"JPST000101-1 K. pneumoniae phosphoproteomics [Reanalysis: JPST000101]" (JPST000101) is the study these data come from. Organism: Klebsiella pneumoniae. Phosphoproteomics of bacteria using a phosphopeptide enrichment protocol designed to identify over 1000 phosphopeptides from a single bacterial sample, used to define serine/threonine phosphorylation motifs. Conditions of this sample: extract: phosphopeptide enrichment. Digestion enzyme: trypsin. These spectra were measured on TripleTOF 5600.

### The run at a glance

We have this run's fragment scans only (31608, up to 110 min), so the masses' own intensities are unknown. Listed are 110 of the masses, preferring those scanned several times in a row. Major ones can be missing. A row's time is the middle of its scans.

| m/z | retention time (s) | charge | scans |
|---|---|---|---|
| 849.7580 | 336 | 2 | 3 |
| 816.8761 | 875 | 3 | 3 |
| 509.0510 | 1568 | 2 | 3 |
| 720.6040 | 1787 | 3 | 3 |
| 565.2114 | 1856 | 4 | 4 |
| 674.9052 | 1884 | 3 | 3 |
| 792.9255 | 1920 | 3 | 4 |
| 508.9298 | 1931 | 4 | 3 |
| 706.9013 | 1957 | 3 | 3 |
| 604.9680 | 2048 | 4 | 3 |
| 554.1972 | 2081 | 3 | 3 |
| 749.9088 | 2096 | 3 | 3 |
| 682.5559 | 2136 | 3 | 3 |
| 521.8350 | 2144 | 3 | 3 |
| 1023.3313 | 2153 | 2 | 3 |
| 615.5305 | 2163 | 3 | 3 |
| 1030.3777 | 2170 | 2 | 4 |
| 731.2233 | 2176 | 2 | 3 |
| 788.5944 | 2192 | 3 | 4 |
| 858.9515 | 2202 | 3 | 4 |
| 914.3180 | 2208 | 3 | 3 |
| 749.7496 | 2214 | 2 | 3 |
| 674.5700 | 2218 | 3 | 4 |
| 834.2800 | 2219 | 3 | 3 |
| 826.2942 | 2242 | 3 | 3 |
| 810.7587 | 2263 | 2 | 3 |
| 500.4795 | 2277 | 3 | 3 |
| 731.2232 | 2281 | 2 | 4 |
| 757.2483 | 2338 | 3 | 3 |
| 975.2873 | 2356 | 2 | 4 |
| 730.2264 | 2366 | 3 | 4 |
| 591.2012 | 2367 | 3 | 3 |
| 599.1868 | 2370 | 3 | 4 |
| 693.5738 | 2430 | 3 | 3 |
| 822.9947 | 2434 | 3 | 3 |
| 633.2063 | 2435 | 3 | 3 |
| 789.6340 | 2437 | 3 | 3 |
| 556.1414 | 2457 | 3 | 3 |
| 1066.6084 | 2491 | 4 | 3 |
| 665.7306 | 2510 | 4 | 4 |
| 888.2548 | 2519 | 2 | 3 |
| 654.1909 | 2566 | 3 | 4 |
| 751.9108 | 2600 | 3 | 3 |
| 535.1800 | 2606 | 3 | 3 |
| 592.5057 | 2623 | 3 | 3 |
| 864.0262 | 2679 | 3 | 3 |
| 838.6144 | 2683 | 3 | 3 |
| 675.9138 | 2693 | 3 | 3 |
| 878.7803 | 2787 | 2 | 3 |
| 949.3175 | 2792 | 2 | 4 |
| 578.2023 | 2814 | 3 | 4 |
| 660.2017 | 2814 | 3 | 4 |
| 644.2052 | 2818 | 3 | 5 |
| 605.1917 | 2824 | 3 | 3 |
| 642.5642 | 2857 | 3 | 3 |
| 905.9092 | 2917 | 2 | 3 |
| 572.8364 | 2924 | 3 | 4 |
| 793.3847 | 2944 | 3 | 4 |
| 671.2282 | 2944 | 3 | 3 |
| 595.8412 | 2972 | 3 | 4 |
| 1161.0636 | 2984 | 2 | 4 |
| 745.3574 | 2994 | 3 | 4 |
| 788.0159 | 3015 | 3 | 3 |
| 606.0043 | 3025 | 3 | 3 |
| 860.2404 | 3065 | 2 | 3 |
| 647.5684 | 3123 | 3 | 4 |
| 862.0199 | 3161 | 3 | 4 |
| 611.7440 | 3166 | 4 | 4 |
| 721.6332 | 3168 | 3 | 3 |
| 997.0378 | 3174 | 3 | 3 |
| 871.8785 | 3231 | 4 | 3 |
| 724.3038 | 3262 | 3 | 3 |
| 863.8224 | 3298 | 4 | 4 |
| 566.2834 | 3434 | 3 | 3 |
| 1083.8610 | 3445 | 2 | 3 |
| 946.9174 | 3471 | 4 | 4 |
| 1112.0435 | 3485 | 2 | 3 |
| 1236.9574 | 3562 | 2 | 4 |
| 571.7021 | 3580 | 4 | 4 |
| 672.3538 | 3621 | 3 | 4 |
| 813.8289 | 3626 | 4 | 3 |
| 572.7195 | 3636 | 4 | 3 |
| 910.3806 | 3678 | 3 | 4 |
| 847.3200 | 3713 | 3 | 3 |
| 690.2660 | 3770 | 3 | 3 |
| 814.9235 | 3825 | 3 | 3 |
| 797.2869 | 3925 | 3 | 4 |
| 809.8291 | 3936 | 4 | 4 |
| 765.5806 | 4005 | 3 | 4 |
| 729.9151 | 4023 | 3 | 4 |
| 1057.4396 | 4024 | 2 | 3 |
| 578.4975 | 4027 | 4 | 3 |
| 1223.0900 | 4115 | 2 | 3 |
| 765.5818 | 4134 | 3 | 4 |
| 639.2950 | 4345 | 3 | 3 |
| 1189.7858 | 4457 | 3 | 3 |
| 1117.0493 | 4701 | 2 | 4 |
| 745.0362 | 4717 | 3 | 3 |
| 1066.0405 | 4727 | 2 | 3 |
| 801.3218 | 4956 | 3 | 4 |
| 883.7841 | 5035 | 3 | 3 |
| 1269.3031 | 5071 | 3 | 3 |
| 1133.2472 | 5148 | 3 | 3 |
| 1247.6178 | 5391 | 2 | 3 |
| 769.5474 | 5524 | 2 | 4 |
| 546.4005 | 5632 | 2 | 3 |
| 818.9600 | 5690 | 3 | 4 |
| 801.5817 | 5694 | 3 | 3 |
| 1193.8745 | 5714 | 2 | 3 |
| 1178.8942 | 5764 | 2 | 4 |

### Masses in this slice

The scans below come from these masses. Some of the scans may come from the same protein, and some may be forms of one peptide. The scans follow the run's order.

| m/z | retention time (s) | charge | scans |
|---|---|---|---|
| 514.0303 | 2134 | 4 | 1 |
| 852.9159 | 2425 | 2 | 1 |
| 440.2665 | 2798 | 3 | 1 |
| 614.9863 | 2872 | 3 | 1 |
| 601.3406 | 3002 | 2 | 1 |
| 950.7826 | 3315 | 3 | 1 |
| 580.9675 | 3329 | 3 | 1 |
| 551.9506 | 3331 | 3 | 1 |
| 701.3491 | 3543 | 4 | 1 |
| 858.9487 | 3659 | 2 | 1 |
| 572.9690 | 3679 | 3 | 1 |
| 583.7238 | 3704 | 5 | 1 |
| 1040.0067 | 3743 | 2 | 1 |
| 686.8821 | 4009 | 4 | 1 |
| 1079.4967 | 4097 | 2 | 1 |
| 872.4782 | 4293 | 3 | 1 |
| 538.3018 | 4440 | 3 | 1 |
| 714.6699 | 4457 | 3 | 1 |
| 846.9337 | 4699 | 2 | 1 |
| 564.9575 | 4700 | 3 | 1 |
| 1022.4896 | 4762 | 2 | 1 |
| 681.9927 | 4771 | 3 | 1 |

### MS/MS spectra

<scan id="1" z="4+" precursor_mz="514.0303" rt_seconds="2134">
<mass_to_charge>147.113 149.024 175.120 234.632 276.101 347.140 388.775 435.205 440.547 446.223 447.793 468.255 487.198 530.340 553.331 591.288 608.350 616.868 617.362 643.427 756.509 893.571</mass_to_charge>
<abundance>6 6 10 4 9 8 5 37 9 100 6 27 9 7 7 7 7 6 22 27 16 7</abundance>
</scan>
Fragment assignments: y5 at 643.427, y10-NH3²⁺ at 617.362, y6 at 756.509, y1 at 175.120, b2 at 276.101, b5-H2O at 487.198, b3 at 347.140, y9-NH3²⁺ at 553.331, y7 at 893.571, y4 at 530.340, y10-H2O²⁺ at 616.868
Top candidate: M(ox)QAASGQLQQTHLLKQVR
Estimated probability: 0.90
Close rivals: none found

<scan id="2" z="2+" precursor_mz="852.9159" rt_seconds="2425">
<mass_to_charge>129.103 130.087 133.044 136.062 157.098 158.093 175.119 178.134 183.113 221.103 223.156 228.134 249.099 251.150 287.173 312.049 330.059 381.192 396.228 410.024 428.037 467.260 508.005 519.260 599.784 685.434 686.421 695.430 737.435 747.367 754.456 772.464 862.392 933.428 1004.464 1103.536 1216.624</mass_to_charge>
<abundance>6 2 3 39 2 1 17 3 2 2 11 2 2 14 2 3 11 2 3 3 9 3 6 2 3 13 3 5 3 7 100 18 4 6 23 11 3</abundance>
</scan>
Fragment assignments: y9 at 1004.464, y1 at 175.119, y10 at 1103.536, y6 at 747.367, y8 at 933.428, a2 at 129.103, y7 at 862.392, y11 at 1216.624, immonium C(cam) at 133.044, b3 at 228.134, b2 at 157.098, y1-NH3 at 158.093
Top candidate: VGAC(cam)TLVAADQETVDR
Estimated probability: 0.99
Close rivals: none found

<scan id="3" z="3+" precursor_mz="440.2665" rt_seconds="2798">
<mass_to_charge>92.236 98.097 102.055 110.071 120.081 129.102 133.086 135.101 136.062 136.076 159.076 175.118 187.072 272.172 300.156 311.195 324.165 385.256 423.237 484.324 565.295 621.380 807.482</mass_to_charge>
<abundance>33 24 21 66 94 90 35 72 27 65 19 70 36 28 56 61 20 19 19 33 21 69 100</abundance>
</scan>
Fragment assignments: y7 at 807.482, y1 at 175.118, y5 at 621.380, immonium H at 110.071, y5²⁺ at 311.195, b3 at 300.156, internal-GE at 187.072, y4 at 484.324, y2 at 272.172, immonium E at 102.055, internal-SVH at 324.165, internal-VSVH at 423.237, internal-GE-CO at 159.076, y3 at 385.256
Top candidate: IGELVSVHVIPR
Estimated probability: 0.99
Close rivals: none found

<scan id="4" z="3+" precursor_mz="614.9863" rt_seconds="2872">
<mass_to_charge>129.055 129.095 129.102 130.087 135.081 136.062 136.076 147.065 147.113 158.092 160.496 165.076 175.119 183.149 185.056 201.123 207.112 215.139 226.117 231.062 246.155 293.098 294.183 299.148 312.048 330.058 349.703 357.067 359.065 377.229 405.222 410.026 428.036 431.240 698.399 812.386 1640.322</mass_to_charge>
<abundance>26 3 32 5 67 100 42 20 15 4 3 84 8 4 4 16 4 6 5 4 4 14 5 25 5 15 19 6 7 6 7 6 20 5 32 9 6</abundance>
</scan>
Fragment assignments: immonium Y at 136.076, y6 at 698.399, y1-H2O at 129.102, y6²⁺ at 349.703, y1 at 147.113, b7 at 812.386, internal-PGLH at 405.222, y2 at 294.183, y3 at 431.240, y1-NH3 at 130.087, internal-APG at 226.117, b2 at 231.062
Top candidate: DDENKPLVYAPGLHFK
Estimated probability: 0.90
Close rivals: none found

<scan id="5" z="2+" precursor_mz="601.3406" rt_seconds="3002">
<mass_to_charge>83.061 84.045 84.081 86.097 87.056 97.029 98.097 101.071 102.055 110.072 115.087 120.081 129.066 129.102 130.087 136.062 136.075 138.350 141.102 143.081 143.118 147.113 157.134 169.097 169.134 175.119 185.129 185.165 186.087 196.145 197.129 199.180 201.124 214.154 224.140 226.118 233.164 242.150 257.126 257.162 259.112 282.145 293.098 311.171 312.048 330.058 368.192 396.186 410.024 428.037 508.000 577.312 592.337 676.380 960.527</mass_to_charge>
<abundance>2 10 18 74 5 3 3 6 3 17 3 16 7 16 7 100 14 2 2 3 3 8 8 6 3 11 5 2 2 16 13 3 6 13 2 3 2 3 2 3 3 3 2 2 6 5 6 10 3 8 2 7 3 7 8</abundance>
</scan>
Fragment assignments: immonium L/I at 86.097, a2 at 214.154, y1 at 175.119, immonium Q-NH3 at 84.045, b5-NH3 at 396.186, y10 at 960.527, y5 at 577.312, y6 at 676.380, a1 at 101.071, y2-NH3 at 257.162, b3-NH3 at 282.145, b2 at 242.150, prec-H2O²⁺ at 592.337, b2-H2O at 224.140
Top candidate: QIGGGLVTAMVR
Estimated probability: 0.90
Close rivals: none found

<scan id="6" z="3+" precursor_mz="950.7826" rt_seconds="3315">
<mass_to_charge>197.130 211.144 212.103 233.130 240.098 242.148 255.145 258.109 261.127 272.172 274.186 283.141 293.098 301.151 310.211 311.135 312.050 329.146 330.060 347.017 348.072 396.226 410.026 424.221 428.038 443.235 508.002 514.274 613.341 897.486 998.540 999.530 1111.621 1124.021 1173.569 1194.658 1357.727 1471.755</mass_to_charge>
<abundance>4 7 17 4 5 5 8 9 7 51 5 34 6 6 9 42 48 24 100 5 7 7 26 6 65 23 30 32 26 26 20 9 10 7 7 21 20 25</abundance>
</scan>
Fragment assignments: y2 at 272.172, b4-H2O at 311.135, y5 at 514.274, y6 at 613.341, y9 at 897.486, b4 at 329.146, y4 at 443.235, y12-CH4SO at 1194.658, y10 at 998.540, y13-CH4SO at 1357.727, y11 at 1111.621, b3 at 258.109, y2-NH3 at 255.145, b5-H2O at 424.221, a4 at 301.151, b3-H2O at 240.098, internal-GAI at 242.148
Top candidate: EAGAIVC(cam)DFTGGHNYM(ox)LTGNIVAGNPR
Estimated probability: 0.90
Close rivals: none found

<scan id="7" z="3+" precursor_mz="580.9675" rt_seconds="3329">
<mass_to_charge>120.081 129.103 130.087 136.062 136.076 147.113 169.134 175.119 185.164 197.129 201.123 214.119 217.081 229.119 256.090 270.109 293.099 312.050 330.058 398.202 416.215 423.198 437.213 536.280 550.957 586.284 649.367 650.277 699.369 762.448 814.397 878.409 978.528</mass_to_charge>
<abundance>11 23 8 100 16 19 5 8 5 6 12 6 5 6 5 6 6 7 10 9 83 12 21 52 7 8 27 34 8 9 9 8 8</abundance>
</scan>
Fragment assignments: y4 at 416.215, b5 at 536.280, y6 at 650.277, b6 at 649.367, y1-H2O at 129.103, b4 at 437.213, y1 at 147.113, a2 at 201.123, internal-DAHV at 423.198, y15²⁺ at 814.397, b7 at 762.448, y4-H2O at 398.202, b9 at 978.528, y6-CH4SO at 586.284, y1-NH3 at 130.087, y7-CH4SO at 699.369, y8 at 878.409, internal-PGD at 270.109, b2 at 229.119, internal-TD at 217.081
Top candidate: LDAHVLITDLSM(ox)PGDK
Estimated probability: 0.99
Close rivals: none found

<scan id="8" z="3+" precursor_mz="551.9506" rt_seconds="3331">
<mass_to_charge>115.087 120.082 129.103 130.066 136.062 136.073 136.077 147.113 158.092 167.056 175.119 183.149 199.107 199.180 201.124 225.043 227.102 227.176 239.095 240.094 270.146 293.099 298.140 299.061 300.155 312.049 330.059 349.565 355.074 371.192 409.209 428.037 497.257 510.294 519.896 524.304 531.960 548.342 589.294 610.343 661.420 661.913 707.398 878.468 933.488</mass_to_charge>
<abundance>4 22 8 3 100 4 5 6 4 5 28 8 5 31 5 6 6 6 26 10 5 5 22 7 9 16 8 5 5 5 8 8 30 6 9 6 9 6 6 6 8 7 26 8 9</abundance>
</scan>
Fragment assignments: a2 at 199.180, y5 at 497.257, y1 at 175.119, y7 at 707.398, y9 at 933.488, b2 at 227.176, b5-H3PO4 at 524.304, y6 at 610.343, y1-NH3 at 158.092
Top candidate: LIDS(ph)IVPEPLGGAHR
Estimated probability: 0.99
Close rivals: none found

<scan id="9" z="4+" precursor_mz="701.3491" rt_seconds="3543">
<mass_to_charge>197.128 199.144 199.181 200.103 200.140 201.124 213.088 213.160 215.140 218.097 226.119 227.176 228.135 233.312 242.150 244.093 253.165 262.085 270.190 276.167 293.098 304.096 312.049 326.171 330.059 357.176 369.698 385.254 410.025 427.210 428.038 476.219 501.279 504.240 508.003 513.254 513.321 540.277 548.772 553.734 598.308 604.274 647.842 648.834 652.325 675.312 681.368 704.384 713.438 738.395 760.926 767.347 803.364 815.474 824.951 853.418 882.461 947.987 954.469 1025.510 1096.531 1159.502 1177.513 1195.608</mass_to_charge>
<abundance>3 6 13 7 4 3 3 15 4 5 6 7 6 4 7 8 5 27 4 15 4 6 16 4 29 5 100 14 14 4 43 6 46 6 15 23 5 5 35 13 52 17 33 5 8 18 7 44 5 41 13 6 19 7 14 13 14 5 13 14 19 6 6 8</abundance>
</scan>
Fragment assignments: no assignments
Top candidate: no peptide assigned

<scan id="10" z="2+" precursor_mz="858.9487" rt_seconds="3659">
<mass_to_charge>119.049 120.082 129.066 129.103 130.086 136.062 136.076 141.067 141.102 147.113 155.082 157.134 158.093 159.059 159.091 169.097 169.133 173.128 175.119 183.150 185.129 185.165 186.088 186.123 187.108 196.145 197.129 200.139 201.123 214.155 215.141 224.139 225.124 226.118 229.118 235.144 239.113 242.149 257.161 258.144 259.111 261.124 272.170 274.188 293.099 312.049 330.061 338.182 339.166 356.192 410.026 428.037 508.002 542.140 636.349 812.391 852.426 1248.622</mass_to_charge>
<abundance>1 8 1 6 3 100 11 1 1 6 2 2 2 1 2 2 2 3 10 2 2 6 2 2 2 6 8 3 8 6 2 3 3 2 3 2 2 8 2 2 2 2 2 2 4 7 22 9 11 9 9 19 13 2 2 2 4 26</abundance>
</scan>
Fragment assignments: y11 at 1248.622, b3-NH3 at 339.166, immonium Y at 136.076, y1 at 175.119, b3 at 356.192, b3-H2O at 338.182, b2 at 242.149, a2 at 214.155, y7 at 852.426, b2-H2O at 224.139, b2-NH3 at 225.124, y5 at 636.349, y1-NH3 at 158.093
Top candidate: QINLPAEVSEAIYNR
Estimated probability: 0.90
Close rivals: none found

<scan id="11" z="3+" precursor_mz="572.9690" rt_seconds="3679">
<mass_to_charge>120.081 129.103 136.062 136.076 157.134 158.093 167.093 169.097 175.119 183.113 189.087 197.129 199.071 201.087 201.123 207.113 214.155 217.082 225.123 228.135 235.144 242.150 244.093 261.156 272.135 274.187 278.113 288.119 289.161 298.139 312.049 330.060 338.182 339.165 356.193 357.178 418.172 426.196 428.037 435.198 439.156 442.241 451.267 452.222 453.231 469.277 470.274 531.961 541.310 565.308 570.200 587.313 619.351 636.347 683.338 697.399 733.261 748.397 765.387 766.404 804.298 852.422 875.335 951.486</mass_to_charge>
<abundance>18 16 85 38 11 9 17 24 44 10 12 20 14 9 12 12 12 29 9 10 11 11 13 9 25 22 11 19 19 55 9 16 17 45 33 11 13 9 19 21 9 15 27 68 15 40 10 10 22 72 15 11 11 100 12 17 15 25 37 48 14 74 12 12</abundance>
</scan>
The same neutral mass as scan 10, at another charge and at about the same time. Recurring here: that scan's b2, b3, y1, y5 and y7.
Fragment assignments: y5 at 636.347, y7 at 852.422, y4 at 565.308, y3 at 452.222, internal-PAE at 298.139, b7 at 766.404, b3-NH3 at 339.165, y1 at 175.119, b4 at 469.277, immonium Y at 136.076, y6 at 765.387, b3 at 356.193, internal-SE at 217.082, b4-H2O at 451.267, y2-NH3 at 272.135, b7-H2O at 748.397, internal-PA at 169.097, y3-NH3 at 435.198, internal-SEA at 288.119, y2 at 289.161, b3-H2O at 338.182, internal-SE-H2O at 199.071, a2 at 214.155, internal-SE-CO at 189.087, y8 at 951.486, b6-H2O at 619.351, b2 at 242.150, internal-YN at 278.113, internal-IN at 228.135, y1-NH3 at 158.093, internal-AE at 201.087, b2-NH3 at 225.123
Top candidate: QINLPAEVSEAIYNR
Estimated probability: 0.99
Close rivals: none found

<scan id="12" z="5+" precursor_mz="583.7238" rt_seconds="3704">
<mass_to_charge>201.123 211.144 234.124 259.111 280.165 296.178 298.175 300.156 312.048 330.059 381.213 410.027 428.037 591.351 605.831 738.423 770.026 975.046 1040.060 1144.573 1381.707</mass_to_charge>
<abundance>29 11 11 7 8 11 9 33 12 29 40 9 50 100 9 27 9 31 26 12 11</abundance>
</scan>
Fragment assignments: y5 at 591.351, y3 at 381.213, b3 at 300.156, b18²⁺ at 975.046, internal-IS at 201.123, y6 at 738.423, internal-IP at 211.144, y5²⁺ at 296.178, internal-PIS at 298.175, internal-PIS-H2O at 280.165
Top candidate: IGELVSVHVIPRPHGDLEEVFPISFK
Estimated probability: 0.60
Close rivals: none found

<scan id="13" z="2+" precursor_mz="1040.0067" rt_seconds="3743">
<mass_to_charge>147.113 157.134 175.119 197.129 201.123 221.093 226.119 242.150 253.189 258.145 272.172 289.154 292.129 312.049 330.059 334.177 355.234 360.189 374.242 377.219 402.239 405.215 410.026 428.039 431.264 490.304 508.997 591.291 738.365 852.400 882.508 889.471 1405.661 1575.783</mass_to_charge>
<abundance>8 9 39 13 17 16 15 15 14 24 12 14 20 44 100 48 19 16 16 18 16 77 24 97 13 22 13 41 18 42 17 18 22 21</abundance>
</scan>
Fragment assignments: no assignments
Top candidate: none found

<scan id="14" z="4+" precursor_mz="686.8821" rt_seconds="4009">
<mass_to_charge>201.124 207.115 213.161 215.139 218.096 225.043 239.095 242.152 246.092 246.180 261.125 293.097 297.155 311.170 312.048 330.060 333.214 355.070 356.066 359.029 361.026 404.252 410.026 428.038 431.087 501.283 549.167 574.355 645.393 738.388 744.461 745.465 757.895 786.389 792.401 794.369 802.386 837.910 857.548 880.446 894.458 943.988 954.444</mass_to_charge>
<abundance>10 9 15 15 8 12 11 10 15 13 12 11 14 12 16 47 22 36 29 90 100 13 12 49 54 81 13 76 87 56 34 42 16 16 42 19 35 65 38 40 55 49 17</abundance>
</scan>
Fragment assignments: y7 at 645.393, y6 at 574.355, b15²⁺ at 837.910, b16²⁺ at 894.458, b17²⁺ at 943.988, y8 iso1 at 745.465, y9 at 857.548, y8 at 744.461, y3 at 333.214, b14²⁺ at 757.895, b3-NH3 at 297.155, y4 at 404.252, y2 at 246.180, internal-AGL at 242.152
Top candidate: KGQTVTLESGDRELC(cam)LVLVAGLASVK at M+1
Estimated probability: 0.90
Close rivals: none found

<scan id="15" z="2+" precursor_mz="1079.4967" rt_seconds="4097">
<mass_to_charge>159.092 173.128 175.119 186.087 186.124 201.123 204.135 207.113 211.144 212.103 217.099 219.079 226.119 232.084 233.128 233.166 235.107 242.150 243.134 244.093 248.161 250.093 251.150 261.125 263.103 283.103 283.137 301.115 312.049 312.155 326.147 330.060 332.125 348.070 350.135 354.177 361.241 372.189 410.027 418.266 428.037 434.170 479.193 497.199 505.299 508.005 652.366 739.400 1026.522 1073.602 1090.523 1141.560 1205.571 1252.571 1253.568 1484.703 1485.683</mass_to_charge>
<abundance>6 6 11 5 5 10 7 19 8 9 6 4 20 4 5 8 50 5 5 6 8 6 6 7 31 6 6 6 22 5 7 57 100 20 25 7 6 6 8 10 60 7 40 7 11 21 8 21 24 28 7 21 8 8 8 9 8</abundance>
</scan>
Fragment assignments: b3-H2O at 332.125, a2 at 235.107, b4-H2O at 479.193, b2 at 263.103, b3 at 350.135, y10-CH4SO at 1026.522, y11-CH4SO at 1141.560, y7 at 739.400, y5 at 505.299, y4 at 418.266, y14-CH4SO at 1484.703, y2 at 248.161, y6 at 652.366, b4 at 497.199, y10 at 1090.523, y3 at 361.241, internal-QN(deam)G at 301.115
Top candidate: DFSFISQQN(deam)GM(ox)FSFSGLTK
Estimated probability: 0.85
Close rivals: none found

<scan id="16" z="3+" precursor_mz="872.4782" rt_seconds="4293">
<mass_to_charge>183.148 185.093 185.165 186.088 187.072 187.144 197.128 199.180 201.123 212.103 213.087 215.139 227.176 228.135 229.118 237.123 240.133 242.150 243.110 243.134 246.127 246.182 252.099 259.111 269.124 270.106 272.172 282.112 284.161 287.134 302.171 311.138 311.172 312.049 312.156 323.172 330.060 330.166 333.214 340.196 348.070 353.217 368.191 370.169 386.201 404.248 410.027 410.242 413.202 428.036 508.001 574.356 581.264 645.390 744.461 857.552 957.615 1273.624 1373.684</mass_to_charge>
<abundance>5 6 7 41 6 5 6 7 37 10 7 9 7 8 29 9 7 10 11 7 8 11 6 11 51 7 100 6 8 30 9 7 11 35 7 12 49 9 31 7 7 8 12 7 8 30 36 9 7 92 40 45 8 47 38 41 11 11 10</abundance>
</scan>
Fragment assignments: b3-H2O at 269.124, y7 at 645.390, y6 at 574.356, y9 at 857.552, b2 at 186.088, y8 at 744.461, y3 at 333.214, y4 at 404.248, b3 at 287.134, b4-H2O at 368.191, b12 at 1273.624, y2 at 246.182, internal-AGL at 242.150, internal-TVT at 302.171, internal-LES at 330.166, b4 at 386.201, internal-VAG at 228.135, internal-TVT-H2O at 284.161, internal-LES-H2O at 312.156, b3-NH3 at 270.106
Top candidate: GQTVTLESGDRELC(cam)LVLVAGLASVK
Estimated probability: 0.90
Close rivals: none found

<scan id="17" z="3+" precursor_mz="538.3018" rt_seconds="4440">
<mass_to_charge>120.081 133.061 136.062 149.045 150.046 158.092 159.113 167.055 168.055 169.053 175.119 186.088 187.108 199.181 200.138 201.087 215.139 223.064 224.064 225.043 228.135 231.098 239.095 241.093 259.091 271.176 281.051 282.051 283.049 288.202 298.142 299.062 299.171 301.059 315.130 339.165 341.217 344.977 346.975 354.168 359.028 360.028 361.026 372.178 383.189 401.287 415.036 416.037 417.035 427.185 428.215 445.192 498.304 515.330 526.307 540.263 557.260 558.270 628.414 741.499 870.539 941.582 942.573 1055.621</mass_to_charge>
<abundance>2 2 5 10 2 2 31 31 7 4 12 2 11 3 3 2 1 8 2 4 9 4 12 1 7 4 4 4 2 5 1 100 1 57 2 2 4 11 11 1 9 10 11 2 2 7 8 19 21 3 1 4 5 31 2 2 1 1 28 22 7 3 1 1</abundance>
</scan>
Fragment assignments: a2 at 159.113, y4 at 515.330, y5 at 628.414, y6 at 741.499, y1 at 175.119, b2 at 187.108, y3 at 401.287, y7 at 870.539, y2 at 288.202, y4-NH3 at 498.304, y2-NH3 at 271.176, internal-LLN at 341.217, b4 at 445.192, y8 at 941.582, b4-H2O at 427.185, b5-H2O at 540.263, y1-NH3 at 158.092, internal-EEL at 372.178, internal-NAE at 315.130, internal-EEL-H2O at 354.168, y9 at 1055.621, internal-LNA at 299.171, b3-H2O at 298.142, internal-ELNA at 428.215
Top candidate: SVEELNAELLNLLR
Estimated probability: 0.99
Close rivals: none found

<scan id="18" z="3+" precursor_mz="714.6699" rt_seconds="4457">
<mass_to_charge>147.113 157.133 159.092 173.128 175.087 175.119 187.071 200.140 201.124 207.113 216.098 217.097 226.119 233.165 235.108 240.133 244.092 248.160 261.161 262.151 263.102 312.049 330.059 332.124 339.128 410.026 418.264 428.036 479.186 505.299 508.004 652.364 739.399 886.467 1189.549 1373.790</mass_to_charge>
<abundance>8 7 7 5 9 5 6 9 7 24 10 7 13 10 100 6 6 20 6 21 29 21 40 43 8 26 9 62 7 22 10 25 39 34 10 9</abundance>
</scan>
Compared with scan 15, this peptide measures about 15.99 Da lighter. The peaks in common include scan 15's b2, y2, y4, y5, y6 and y7.
Fragment assignments: a2 at 235.108, b3-H2O at 332.124, y7 at 739.399, y8 at 886.467, b2 at 263.102, y6 at 652.364, y5 at 505.299, y2 at 248.160, internal-SQ at 216.098, internal-FI-CO at 233.165, y11 at 1189.549, y4 at 418.264, y1 at 147.113, b4-H2O at 479.186, y4-NH3²⁺ at 201.124, internal-FI at 261.161, internal-QN(deam) at 244.092
Top candidate: DFSFISQQN(deam)GMFSFSGLTK
Estimated probability: 0.80
Close rivals: DFSFISQQNGMFSFSGLTK at M+1 [0.05]
Either deamidation, or the instrument picked a heavier isotope.

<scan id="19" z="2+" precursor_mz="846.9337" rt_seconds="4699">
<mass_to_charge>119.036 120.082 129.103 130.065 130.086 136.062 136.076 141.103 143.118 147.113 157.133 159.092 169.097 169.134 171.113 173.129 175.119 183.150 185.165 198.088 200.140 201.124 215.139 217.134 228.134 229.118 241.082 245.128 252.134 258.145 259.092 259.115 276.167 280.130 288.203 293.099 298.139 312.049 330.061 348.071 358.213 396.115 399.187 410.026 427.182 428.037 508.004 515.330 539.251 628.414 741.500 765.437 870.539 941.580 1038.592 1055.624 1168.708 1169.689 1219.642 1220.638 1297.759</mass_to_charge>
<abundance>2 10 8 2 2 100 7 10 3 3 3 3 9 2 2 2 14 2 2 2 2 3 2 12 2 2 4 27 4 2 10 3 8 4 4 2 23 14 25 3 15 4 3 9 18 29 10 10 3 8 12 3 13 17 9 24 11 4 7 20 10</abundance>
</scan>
Relative to scan 17, this peptide measures about 79.97 Da heavier. Recurring here: that scan's y1, y2, y4, y5, y6, y7, y8 and y9.
Fragment assignments: y9 at 1055.624, b3-H3PO4 at 298.139, b4-H3PO4 at 427.182, y8 at 941.580, y1 at 175.119, y7 at 870.539, y6 at 741.500, y10 at 1168.708, y4 at 515.330, y11 at 1297.759, b2-H3PO4 at 169.097, y9-NH3 at 1038.592, y5 at 628.414, y2 at 288.203, b3 at 396.115
Top candidate: S(ph)VEELNAELLNLLR
Estimated probability: 0.99
Close rivals: none found

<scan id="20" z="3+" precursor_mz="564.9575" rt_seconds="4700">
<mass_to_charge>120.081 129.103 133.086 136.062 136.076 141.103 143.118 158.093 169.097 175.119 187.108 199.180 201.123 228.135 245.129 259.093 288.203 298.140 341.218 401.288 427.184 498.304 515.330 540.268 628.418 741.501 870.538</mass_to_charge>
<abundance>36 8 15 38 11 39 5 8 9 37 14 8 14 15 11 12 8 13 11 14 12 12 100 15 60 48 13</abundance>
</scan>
Same neutral mass as scan 19, in a different charge state and at about the same time. Shared peaks include scan 19's y1, y2, y4, y5, y6 and y7.
Fragment assignments: y4 at 515.330, y5 at 628.418, y6 at 741.501, y1 at 175.119, b5-H3PO4 at 540.268, internal-LN at 228.135, y3 at 401.288, b3-H3PO4 at 298.140, y7 at 870.538, b4-H3PO4 at 427.184, internal-EE at 259.093, y4-NH3 at 498.304, internal-LLN at 341.218, b2-H3PO4 at 169.097, y2 at 288.203, y1-NH3 at 158.093
Top candidate: S(ph)VEELNAELLNLLR
Estimated probability: 0.99
Close rivals: none found

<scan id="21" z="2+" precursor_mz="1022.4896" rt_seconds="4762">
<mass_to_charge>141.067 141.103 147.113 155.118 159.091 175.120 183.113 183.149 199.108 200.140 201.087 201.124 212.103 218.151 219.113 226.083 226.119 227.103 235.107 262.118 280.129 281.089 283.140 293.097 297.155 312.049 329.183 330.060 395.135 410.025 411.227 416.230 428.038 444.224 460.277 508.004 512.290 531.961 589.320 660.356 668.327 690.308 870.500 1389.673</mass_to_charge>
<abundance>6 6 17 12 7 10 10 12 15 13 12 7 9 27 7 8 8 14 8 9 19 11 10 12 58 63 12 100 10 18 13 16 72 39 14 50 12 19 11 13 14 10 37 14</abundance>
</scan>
Fragment assignments: b3-H3PO4 at 297.155, b4-H3PO4 at 444.224, y8 at 870.500, y2 at 218.151, y1 at 147.113, y4 at 460.277, y12 at 1389.673, internal-PIAE at 411.227, y2-H2O at 200.140, y6 at 660.356, y3-H2O at 329.183, y5 at 589.320, b2 at 281.089, b3 at 395.135, b2-H3PO4 at 183.113, y2-NH3 at 201.124
Top candidate: S(ph)LNFLDFEQPIAELEAK
Estimated probability: 0.99
Close rivals: none found

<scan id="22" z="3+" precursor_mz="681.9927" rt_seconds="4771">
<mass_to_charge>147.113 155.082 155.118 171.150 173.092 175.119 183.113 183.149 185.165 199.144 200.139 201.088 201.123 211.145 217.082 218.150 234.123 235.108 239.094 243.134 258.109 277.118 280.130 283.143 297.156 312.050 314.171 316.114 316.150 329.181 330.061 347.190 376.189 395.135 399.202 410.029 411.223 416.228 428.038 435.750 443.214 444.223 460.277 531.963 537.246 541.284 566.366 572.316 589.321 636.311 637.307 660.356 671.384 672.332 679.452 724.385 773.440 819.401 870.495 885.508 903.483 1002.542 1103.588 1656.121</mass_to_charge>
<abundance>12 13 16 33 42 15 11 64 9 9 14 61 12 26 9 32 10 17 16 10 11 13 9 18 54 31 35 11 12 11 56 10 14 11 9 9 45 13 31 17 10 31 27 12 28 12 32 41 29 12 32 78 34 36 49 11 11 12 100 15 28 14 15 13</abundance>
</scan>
The same neutral mass as scan 21, at another charge and at about the same time. Shared peaks include that scan's b3, y1, y2, y4, y5, y6 and y8.
Fragment assignments: y8 at 870.495, y6 at 660.356, b3-H3PO4 at 297.156, internal-PIAE at 411.223, b6-H3PO4 at 672.332, internal-IAE at 314.171, y2 at 218.150, b4-H3PO4 at 444.223, y5 at 589.321, y4 at 460.277, y8²⁺ at 435.750, internal-FLD at 376.189, y2-H2O at 200.139, y1 at 147.113, y2-NH3 at 201.123, b7-H3PO4 at 819.401, y7 at 773.440, y3-H2O at 329.181, b2-H3PO4 at 183.113, b3 at 395.135, y3 at 347.190, internal-AELE at 443.214
Top candidate: S(ph)LNFLDFEQPIAELEAK
Estimated probability: 0.99
Close rivals: none found

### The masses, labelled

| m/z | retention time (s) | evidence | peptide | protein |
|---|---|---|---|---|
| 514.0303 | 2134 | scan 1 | M(ox)QAASGQLQQTHLLKQVR | rpmC |
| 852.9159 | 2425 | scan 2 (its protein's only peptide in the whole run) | VGAC(cam)TLVAADQETVDR | Aminotransferase (A0A919LRL2) (rests on one peptide) |
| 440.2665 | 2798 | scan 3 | IGELVSVHVIPR | cchA |
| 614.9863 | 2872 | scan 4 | DDENKPLVYAPGLHFK | hflC |
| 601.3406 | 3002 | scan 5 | QIGGGLVTAMVR | cchA |
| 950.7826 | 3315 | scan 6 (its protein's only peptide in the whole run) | EAGAIVC(cam)DFTGGHNYM(ox)LTGNIVAGNPR | suhB (rests on one peptide) |
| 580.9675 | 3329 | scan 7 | LDAHVLITDLSM(ox)PGDK | rcsB |
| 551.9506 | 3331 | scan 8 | LIDS(ph)IVPEPLGGAHR | accA |
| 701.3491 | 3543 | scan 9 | unknown | - |
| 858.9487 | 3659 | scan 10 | QINLPAEVSEAIYNR | hflC |
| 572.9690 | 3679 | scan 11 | QINLPAEVSEAIYNR | hflC |
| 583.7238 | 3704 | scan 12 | IGELVSVHVIPRPHGDLEEVFPISFK (uncertain) | cchA, if the peptide is right |
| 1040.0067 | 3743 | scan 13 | unknown | - |
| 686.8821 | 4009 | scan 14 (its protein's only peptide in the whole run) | KGQTVTLESGDRELC(cam)LVLVAGLASVK at M+1 | 5-deoxy-glucuronate isomerase (A0A4P0XT38) (rests on one peptide) |
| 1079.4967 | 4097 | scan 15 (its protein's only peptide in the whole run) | DFSFISQQN(deam)GM(ox)FSFSGLTK | Aminotransferase (A0A919LRL2) (rests on one peptide) |
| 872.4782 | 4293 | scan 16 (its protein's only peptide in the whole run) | GQTVTLESGDRELC(cam)LVLVAGLASVK | 5-deoxy-glucuronate isomerase (A0A4P0XT38) (rests on one peptide) |
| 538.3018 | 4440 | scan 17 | SVEELNAELLNLLR | rpmC |
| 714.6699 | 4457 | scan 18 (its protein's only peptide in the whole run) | DFSFISQQN(deam)GMFSFSGLTK (uncertain) | Aminotransferase (A0A919LRL2) (rests on one peptide) |
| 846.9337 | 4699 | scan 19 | S(ph)VEELNAELLNLLR | rpmC |
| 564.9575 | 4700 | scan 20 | S(ph)VEELNAELLNLLR | rpmC |
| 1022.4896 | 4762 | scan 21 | S(ph)LNFLDFEQPIAELEAK | accA |
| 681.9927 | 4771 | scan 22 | S(ph)LNFLDFEQPIAELEAK | accA |

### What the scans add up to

- Scans 1, 17, 19 and 20: 2 peptides of Large ribosomal subunit protein uL29 (rpmC, A6TEW4). These scans cover residues 10-23 and 30-47 of its 63 residues.
- Scans 2, 15 and 18: 2 peptides of Aminotransferase (KPZU09_25340, A0A919LRL2). These scans cover residues 255-270 and 337-355 of its 396 residues.
- Scans 3 and 5: 2 peptides of Bacterial microcompartment shell protein EutM (cchA, A6TC80). These scans cover residues 35-46 and 66-77 of its 96 residues. Scan 12 may belong here too.
- Scans 4, 10 and 11: 2 peptides of Protein HflC (hflC, W9BE88). These scans cover residues 40-55 and 212-226 of its 334 residues.
- Scans 8, 21 and 22: 2 peptides of Acetyl-coenzyme A carboxylase carboxyl transferase subunit alpha (accA, A6T4Y7). These scans cover residues 2-18 and 263-277 of its 319 residues.
- Scans 14 and 16: 2 peptides of 5-deoxy-glucuronate isomerase (iolB_1, A0A4P0XT38). These scans cover residues 35-60 of its 218 residues.